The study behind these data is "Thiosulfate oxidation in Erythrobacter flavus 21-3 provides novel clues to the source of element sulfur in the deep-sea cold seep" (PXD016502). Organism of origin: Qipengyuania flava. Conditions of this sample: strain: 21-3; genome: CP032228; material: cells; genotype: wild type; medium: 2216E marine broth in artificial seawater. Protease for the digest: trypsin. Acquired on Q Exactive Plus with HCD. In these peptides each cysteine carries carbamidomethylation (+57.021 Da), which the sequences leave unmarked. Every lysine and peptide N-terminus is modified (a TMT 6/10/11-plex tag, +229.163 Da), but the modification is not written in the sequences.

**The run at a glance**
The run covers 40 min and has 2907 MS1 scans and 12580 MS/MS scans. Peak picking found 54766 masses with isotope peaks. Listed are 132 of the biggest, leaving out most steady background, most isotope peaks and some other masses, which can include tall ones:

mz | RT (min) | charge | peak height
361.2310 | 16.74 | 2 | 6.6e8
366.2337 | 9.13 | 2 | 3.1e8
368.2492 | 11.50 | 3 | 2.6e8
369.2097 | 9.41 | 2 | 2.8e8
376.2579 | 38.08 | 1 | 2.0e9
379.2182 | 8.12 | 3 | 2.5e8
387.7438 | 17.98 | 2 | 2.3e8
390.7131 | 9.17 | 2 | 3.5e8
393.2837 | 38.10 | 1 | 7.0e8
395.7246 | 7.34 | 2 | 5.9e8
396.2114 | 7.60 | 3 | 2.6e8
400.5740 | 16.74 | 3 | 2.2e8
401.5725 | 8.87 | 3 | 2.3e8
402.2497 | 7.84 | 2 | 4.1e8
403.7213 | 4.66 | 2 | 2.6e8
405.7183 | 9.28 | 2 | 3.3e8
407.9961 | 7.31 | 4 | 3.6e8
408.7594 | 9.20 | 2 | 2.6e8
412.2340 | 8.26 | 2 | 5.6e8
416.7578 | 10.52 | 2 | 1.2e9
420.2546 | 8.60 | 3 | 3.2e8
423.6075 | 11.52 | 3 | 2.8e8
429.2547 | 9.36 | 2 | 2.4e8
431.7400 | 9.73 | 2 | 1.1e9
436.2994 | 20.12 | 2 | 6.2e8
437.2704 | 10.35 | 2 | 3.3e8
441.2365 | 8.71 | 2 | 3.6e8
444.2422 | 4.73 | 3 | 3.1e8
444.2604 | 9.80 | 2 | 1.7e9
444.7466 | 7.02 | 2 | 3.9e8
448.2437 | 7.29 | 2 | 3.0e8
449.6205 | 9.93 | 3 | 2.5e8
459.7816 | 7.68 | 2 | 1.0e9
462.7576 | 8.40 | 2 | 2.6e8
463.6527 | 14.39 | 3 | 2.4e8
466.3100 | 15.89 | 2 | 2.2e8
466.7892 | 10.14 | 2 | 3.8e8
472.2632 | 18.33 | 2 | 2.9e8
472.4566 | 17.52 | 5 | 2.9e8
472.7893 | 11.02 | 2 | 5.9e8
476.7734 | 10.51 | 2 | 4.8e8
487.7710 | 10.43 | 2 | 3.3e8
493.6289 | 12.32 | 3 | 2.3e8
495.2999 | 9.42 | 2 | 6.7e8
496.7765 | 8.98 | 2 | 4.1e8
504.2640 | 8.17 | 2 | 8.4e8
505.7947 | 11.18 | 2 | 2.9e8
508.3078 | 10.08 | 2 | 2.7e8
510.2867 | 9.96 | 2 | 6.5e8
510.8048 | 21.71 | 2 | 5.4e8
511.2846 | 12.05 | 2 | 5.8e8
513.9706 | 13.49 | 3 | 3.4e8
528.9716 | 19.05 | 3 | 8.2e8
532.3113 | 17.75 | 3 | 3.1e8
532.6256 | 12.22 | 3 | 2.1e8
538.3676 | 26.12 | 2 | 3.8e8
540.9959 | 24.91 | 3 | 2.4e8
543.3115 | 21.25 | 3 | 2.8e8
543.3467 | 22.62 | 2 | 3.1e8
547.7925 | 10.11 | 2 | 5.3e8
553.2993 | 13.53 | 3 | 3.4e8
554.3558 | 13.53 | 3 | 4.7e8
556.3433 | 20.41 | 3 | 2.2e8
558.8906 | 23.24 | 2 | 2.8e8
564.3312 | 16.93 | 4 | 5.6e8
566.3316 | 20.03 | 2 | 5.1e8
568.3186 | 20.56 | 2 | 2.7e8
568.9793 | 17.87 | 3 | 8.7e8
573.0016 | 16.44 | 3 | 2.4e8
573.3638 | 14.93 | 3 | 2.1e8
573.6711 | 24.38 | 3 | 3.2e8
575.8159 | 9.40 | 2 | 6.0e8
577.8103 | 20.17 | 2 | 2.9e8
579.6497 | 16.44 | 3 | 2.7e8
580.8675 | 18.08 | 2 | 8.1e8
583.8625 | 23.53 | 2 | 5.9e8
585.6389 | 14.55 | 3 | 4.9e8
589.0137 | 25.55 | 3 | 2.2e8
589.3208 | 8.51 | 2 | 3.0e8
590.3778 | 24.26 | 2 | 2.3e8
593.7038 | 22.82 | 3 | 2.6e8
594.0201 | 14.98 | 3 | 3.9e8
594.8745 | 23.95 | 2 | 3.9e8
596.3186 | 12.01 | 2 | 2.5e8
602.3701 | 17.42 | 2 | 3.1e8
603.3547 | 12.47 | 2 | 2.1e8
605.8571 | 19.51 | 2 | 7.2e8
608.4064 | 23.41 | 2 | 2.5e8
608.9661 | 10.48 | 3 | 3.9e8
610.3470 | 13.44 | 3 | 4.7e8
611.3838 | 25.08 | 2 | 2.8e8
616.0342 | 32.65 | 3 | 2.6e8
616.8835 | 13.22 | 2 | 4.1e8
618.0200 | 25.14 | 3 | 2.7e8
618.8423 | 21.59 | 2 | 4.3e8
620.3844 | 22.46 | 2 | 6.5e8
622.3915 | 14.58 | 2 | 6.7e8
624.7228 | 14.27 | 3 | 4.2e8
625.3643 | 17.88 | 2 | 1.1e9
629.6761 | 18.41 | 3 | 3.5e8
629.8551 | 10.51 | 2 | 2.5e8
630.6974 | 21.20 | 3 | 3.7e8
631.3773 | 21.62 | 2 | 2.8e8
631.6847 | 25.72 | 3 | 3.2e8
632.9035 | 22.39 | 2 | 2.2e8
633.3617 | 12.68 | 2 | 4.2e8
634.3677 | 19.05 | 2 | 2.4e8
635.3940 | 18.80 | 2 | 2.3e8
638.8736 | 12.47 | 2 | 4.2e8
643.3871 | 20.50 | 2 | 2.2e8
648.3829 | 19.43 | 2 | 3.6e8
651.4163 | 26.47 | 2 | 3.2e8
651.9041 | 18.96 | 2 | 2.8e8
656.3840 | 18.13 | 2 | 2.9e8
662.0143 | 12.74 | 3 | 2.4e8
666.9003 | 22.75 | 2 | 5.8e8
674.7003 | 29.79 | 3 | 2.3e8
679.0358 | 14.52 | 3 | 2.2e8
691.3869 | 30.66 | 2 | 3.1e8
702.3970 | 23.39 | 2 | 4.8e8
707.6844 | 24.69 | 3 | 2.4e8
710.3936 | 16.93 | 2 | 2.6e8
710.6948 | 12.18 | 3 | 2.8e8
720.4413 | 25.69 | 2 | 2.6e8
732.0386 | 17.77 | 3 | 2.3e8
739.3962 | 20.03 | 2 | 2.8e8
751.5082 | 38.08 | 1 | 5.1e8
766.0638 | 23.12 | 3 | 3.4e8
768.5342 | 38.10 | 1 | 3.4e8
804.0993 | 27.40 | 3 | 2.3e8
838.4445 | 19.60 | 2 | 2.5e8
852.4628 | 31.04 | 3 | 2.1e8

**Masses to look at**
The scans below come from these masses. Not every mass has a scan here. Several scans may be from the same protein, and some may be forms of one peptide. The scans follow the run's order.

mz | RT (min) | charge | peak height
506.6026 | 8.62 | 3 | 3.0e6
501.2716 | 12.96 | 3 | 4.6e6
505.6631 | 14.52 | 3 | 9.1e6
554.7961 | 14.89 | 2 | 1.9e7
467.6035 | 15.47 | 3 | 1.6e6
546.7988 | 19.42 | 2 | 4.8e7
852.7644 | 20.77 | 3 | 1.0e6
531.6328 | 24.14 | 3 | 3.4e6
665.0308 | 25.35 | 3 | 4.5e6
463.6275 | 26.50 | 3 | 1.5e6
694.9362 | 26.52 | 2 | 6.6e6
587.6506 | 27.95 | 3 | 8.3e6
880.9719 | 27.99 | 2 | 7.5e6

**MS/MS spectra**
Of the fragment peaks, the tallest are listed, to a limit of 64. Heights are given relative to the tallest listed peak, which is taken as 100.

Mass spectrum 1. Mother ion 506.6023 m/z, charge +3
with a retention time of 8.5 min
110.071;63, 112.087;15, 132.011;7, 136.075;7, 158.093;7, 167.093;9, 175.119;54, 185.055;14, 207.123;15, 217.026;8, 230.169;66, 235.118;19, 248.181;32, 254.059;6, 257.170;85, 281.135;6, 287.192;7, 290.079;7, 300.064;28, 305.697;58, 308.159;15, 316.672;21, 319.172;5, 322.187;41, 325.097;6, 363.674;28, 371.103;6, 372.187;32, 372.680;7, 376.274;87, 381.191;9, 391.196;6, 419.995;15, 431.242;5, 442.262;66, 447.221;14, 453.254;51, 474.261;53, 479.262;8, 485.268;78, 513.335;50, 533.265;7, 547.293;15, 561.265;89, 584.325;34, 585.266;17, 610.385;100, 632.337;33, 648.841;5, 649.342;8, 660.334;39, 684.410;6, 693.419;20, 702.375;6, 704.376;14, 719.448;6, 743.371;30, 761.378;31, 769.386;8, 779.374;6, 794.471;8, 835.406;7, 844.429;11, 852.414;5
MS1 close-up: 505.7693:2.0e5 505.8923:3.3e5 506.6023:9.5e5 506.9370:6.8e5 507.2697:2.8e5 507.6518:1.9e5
Peaks accounted for: y1 (376.27); y2 (513.34); y2(2+) (257.17); y3 (610.39); y3(2+) (305.70); b1 (287.19); b2 (447.22); b3 (561.27); b4 (660.33); b5 (761.38); y4-CH4SO (693.42); y5-CH4SO (794.47); b5-H2O (743.37); a3 (533.27); a4 (632.34); parent-CH4SO(3+) (485.27); internal PH-CO (207.12); internal PH (235.12); H immonium (110.07); cleaved tag (230.17)
First choice: GCNVTM[+15.9949]PHK (confidence 99%)

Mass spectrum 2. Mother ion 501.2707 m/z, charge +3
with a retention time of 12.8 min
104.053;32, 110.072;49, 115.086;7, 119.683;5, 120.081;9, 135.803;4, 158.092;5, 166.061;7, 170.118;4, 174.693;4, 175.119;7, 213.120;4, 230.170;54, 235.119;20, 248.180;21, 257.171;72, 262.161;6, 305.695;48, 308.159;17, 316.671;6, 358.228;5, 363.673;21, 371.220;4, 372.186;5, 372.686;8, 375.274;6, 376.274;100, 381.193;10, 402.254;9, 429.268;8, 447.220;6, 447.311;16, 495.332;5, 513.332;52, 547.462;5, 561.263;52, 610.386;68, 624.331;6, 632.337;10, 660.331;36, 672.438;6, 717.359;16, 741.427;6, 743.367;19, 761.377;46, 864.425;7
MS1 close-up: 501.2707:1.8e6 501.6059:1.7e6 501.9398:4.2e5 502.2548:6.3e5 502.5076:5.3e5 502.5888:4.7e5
Relative to scan 1, the neutral mass is about 15.99 Da lighter. The peaks in common include that scan's b3, b4, b5, y1, y2, y2(2+), y3 and y3(2+).
Peaks accounted for: y1 (376.27); y2 (513.33); y2(2+) (257.17); y3 (610.39); y3(2+) (305.70); y4 (741.43); y4(2+) (371.22); b2 (447.22); b3 (561.26); b4 (660.33); b5 (761.38); b5-H2O (743.37); a4 (632.34); internal PH (235.12); M immonium (104.05); H immonium (110.07); cleaved tag (230.17)
First choice: GCNVTMPHK (confidence 99%)

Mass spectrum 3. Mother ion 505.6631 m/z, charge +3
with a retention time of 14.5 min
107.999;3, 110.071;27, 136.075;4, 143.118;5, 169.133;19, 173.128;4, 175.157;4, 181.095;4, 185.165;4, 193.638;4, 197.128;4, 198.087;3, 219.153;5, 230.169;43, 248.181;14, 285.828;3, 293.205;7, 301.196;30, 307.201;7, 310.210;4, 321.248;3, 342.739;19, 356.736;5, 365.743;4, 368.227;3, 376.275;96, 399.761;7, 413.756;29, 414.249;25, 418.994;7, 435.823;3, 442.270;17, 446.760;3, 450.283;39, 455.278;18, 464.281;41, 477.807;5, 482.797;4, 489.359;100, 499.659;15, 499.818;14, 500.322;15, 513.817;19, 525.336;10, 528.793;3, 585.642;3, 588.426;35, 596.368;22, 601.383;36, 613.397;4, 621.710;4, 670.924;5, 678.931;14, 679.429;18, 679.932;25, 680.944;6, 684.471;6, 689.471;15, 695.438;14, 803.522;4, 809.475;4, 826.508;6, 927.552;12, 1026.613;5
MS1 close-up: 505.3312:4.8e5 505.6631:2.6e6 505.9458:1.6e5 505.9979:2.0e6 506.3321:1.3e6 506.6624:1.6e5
Peaks accounted for: y1 (376.28); y2 (489.36); y3 (588.43); y4 (689.47); y5 (803.52); b1(2+) (193.64); b4 (613.40); b4(2+) (307.20); b5(2+) (356.74); b6 (826.51); b6(2+) (413.76); b7 (927.55); b7(2+) (464.28); b8 (1026.61); b8(2+) (513.82); b3-NH3 (525.34); b4-NH3 (596.37); b5-NH3 (695.44); b6-NH3 (809.48); b7-H2O(2+) (455.28); parent-H2O(3+) (499.66); cleaved tag (230.17)
First choice: RVGAVNTVIK (confidence 99%)

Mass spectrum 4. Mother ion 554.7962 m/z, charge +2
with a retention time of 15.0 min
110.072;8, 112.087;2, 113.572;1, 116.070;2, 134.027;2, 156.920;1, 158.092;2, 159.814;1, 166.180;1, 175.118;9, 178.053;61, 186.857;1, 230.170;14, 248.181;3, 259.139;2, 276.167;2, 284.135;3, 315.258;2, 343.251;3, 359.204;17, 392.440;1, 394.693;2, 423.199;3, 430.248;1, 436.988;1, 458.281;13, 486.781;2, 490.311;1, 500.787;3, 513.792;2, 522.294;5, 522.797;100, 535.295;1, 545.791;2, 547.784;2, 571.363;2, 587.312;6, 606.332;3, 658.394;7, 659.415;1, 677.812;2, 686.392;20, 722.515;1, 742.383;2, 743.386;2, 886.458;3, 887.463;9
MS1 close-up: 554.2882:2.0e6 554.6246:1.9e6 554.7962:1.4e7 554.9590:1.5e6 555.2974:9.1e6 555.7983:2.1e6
Peaks accounted for: y1 (175.12); y2 (276.17); y3 (423.20); b1 (343.25); b2 (458.28); b3 (571.36); b4 (686.39); y1-NH3 (158.09); y2-NH3 (259.14); y3-CH4SO (359.20); y5-CH4SO (587.31); a1 (315.26); a4 (658.39); parent-CH4SO(2+) (522.80); parent-H2O(2+) (545.79); R-NH3 immonium (112.09); cleaved tag (230.17)
First choice: IDIDM[+15.9949]TR (confidence 99%)

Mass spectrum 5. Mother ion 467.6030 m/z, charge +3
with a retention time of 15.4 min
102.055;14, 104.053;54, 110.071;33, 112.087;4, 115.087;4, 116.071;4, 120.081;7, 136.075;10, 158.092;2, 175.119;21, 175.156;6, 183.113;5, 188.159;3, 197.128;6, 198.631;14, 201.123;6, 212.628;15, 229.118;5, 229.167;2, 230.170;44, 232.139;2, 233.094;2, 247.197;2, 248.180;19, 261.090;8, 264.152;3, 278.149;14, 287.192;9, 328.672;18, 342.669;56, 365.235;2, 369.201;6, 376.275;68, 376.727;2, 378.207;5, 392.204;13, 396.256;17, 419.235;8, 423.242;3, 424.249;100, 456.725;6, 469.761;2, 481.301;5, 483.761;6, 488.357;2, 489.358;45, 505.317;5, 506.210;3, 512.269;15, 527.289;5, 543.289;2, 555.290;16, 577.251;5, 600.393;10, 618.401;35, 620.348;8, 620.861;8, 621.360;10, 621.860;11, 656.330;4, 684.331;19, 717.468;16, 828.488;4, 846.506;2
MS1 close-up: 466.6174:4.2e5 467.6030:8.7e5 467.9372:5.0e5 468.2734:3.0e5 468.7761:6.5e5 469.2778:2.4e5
Peaks accounted for: y1 (376.28); y2 (489.36); y3 (618.40); y4 (717.47); y5 (846.51); b1 (287.19); b2 (424.25); b2(2+) (212.63); b3 (555.29); b3(2+) (278.15); b4 (684.33); b4(2+) (342.67); b5(2+) (392.20); b6(2+) (456.73); y3-H2O (600.39); a2 (396.26); a3 (527.29); internal EV-CO (201.12); internal EV (229.12); internal ME-CO (233.09); internal ME (261.09); E immonium (102.06); M immonium (104.05); H immonium (110.07); cleaved tag (230.17)
First choice: GHMEVELK (confidence 99%)

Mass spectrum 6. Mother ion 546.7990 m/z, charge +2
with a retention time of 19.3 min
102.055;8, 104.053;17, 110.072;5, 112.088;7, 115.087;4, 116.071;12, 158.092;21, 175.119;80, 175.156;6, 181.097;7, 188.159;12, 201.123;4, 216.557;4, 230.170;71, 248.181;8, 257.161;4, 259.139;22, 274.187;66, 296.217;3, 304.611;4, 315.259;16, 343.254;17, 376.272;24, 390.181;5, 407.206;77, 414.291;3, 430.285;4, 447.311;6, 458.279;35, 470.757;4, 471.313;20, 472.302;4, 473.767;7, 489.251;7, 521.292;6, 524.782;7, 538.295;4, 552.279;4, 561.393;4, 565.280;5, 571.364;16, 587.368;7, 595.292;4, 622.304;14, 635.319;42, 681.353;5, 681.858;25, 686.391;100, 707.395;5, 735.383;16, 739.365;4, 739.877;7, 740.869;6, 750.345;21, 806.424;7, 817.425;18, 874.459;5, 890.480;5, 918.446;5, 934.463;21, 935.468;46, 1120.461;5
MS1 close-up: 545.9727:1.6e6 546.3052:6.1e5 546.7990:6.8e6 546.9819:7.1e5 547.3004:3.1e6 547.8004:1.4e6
Relative to scan 4, this peptide measures about 15.99 Da lighter. Recurring here: scan 4's b1, b2, b3, b4 and y1. Moved by the same mass: that scan's y3 to 407.21.
Peaks accounted for: y1 (175.12); y3 (407.21); y5 (635.32); y6 (750.35); b1 (343.25); b2 (458.28); b3 (571.36); b4 (686.39); b5 (817.43); y1-NH3 (158.09); y2-NH3 (259.14); y3-NH3 (390.18); a1 (315.26); a2 (430.29); M immonium (104.05); R-NH3 immonium (112.09); cleaved tag (230.17)
First choice: IDIDMTR (confidence 99%)

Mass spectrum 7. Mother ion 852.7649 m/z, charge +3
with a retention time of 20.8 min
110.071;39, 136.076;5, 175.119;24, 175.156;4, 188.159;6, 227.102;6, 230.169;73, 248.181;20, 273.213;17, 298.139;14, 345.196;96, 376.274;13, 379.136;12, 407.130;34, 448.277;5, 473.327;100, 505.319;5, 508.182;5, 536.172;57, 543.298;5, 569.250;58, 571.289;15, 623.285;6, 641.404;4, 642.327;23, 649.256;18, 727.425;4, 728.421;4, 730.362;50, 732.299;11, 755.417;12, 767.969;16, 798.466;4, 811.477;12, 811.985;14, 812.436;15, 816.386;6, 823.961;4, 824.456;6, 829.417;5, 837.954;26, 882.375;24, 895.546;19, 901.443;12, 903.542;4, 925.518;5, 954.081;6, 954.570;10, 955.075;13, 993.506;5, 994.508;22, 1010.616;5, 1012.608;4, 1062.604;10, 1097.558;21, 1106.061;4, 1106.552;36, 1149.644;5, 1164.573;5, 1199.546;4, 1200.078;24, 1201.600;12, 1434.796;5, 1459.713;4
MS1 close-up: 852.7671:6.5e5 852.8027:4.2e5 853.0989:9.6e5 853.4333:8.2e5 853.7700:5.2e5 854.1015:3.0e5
Peaks accounted for: y1 (175.12); y4 (569.25); y7 (882.38); y10 (1459.71); y10(2+) (730.36); y12(2+) (816.39); y14(2+) (901.44); y16(2+) (993.51); y18(2+) (1106.55); b1 (345.20); b3 (571.29); b4 (642.33); b5 (755.42); b6 (812.44); b7 (925.52); b9 (1097.56); b12(2+) (837.95); b15(2+) (994.51); a3 (543.30); internal PE (227.10); internal PEA (298.14); Y immonium (136.08); cleaved tag (230.17)
First choice: DPEAIGLGDYGKPTDYCAR (confidence 99%)

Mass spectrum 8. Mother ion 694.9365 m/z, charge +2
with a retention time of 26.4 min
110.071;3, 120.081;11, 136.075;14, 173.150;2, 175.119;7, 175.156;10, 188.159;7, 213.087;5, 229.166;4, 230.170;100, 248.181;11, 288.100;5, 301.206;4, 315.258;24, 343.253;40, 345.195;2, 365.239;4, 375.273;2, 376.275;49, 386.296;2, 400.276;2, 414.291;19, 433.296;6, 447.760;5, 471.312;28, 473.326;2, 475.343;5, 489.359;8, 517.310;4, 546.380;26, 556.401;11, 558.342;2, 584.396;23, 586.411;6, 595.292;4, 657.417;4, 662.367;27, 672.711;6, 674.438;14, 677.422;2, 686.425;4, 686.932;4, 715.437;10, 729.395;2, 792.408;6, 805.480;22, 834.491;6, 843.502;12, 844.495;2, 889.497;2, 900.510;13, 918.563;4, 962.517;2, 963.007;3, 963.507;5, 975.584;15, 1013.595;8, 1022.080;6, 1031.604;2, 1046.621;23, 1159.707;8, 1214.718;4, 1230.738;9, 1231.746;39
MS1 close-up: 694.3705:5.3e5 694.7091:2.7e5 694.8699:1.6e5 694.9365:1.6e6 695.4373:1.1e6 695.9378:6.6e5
Peaks accounted for: y1 (376.28); y2 (489.36); y3 (546.38); y4 (674.44); y5 (805.48); y6 (918.56); y7 (975.58); y8 (1046.62); b1 (343.25); b2 (414.29); b3 (471.31); b4 (584.40); b5 (715.44); b6 (843.50); b7 (900.51); b8 (1013.60); y4-NH3 (657.42); a1 (315.26); a2 (386.30); a4 (556.40); parent-NH3(2+) (686.43); cleaved tag (230.17); parent-NH3(2+) 13C (686.93)
First choice: LAGIMQGIK (confidence 99%)

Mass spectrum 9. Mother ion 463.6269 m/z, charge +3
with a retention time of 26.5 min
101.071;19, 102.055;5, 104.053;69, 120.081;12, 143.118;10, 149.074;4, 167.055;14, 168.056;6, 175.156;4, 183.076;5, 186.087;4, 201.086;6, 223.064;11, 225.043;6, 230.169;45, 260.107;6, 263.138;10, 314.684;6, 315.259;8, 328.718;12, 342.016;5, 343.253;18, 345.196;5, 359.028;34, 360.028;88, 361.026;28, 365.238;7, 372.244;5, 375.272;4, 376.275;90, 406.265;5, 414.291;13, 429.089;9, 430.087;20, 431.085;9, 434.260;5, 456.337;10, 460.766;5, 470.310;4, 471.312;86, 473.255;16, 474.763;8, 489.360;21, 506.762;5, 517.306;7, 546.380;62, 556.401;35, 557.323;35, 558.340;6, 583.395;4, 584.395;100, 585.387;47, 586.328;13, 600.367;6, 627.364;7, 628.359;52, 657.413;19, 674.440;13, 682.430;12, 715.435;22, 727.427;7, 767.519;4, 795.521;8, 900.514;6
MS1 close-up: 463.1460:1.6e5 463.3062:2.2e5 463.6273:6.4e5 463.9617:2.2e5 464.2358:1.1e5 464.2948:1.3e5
The same neutral mass as scan 8, in a different charge state and at about the same time. Shared peaks include scan 8's b3, b4, b5, b7, y1, y2, y3 and y4.
Peaks accounted for: y1 (376.28); y2 (489.36); y3 (546.38); y4 (674.44); b1 (343.25); b2 (414.29); b3 (471.31); b4 (584.40); b5 (715.44); b7 (900.51); y4-NH3 (657.41); a1 (315.26); a4 (556.40); internal QG (186.09); internal MQ (260.11); Q immonium (101.07); M immonium (104.05); cleaved tag (230.17)
First choice: LAGIMQGIK (confidence 99%)

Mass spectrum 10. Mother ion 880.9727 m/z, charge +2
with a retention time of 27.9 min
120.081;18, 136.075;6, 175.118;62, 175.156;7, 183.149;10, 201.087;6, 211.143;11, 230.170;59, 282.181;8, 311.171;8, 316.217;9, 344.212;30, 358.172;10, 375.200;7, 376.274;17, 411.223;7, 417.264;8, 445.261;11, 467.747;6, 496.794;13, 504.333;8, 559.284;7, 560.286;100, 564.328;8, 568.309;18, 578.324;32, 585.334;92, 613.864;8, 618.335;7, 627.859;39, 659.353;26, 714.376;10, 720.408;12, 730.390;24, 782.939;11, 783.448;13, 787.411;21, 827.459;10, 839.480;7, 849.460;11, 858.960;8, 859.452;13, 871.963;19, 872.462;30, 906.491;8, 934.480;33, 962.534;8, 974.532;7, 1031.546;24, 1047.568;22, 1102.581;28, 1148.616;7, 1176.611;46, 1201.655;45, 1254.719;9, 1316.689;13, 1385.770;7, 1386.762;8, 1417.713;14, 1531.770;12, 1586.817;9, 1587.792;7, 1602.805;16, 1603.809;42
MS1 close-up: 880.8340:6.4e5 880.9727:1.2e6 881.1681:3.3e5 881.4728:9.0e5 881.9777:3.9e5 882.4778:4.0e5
Peaks accounted for: y1 (175.12); y3 (375.20); y5 (585.33); y6 (714.38); y7 (827.46); y8 (974.53); y9 (1031.55); y10 (1102.58); y11 (1201.66); y12 (1316.69); y13 (1417.71); b1 (344.21); b2 (445.26); b3 (560.29); b4 (659.35); b5 (730.39); b6 (787.41); b7 (934.48); b8 (1047.57); b9 (1176.61); b11 (1386.76); b13 (1586.82); y3-NH3 (358.17); y5-NH3 (568.31); a1 (316.22); a2 (417.26); a7 (906.49); a9 (1148.62); parent-H2O(2+) (871.96); parent-NH3(2+) (872.46); internal PL-CO (183.15); internal AE (201.09); internal PL (211.14); internal PLA (282.18); internal EPLA (411.22); F immonium (120.08); cleaved tag (230.17)
First choice: NTDVAGFLEPLAER (confidence 99%)

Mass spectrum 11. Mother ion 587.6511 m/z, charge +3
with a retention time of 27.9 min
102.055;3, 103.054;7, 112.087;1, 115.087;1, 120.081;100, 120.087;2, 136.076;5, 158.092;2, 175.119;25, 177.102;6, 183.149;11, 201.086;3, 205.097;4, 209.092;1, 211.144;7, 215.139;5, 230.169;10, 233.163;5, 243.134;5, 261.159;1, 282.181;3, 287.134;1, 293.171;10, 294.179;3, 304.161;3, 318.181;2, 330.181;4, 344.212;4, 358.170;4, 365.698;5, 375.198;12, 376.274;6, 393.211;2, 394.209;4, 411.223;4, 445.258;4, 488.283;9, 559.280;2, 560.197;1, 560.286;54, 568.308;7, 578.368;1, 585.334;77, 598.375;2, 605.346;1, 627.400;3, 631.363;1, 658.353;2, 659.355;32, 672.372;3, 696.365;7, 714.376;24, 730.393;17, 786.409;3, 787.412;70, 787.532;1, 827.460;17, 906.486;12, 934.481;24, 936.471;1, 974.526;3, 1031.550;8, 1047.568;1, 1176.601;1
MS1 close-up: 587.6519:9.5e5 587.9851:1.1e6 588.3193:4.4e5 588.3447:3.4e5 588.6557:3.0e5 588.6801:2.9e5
Same neutral mass as scan 10, in a different charge state and at about the same time. Shared peaks include that scan's b9, y1, y3, y5, y6, y7, y8 and y9.
Peaks accounted for: y1 (175.12); y2 (304.16); y3 (375.20); y4 (488.28); y5 (585.33); y5(2+) (293.17); y6 (714.38); y7 (827.46); y8 (974.53); y9 (1031.55); b1 (344.21); b2 (445.26); b3 (560.29); b4 (659.36); b5 (730.39); b6 (787.41); b7 (934.48); b8 (1047.57); b9 (1176.60); y1-NH3 (158.09); y2-NH3 (287.13); y3-NH3 (358.17); y5-NH3 (568.31); y6-H2O (696.37); a4 (631.36); a7 (906.49); internal GF-CO (177.10); internal PL-CO (183.15); internal AE (201.09); internal GF (205.10); internal PL (211.14); internal LE-CO (215.14); internal FL-CO (233.16); internal LE (243.13); internal FL (261.16); internal PLA (282.18); internal GFL (318.18); internal EPLA (411.22); E immonium (102.06); R-NH3 immonium (112.09); F immonium (120.08); cleaved tag (230.17)
First choice: NTDVAGFLEPLAER (confidence 99%)

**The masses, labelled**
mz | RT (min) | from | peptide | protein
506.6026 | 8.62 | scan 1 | GCNVTM[+15.9949]PHK | aroE
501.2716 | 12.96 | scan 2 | GCNVTMPHK | aroE
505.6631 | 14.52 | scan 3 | RVGAVNTVIK | aroE
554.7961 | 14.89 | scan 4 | IDIDM[+15.9949]TR | Acyl-CoA dehydrogenase (A0A222ES63)
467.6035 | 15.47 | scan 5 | GHMEVELK | Acyl-CoA dehydrogenase (A0A222ES63)
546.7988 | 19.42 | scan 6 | IDIDMTR | Acyl-CoA dehydrogenase (A0A222ES63)
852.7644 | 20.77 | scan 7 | DPEAIGLGDYGKPTDYCAR | Phosphotransferase family protein (A0A5P6N7M4)
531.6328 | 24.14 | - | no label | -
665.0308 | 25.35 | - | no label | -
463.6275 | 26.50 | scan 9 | LAGIMQGIK | Phosphotransferase family protein (A0A5P6N7M4)
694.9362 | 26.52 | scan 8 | LAGIMQGIK | Phosphotransferase family protein (A0A5P6N7M4)
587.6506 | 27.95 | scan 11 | NTDVAGFLEPLAER | aroE
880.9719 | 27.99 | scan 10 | NTDVAGFLEPLAER | aroE

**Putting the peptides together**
- Scans 1, 2, 3, 10 and 11: 3 peptides of Shikimate dehydrogenase (NADP(+)) (aroE, A0A3T1CF19, Qipengyuania flava). These scans cover residues 59-67, 83-92 and 102-115 of its 284 residues.
- Scans 4, 5 and 6: 2 peptides of Acyl-CoA dehydrogenase (D0Y83_00495, A0A222ES63, Qipengyuania flava). These scans cover residues 236-243 and 318-324 of its 444 residues.
- Scans 7, 8 and 9: 2 peptides of Phosphotransferase family protein (D0Y83_00505, A0A5P6N7M4, Qipengyuania flava). These scans cover residues 161-179 and 314-322 of its 359 residues.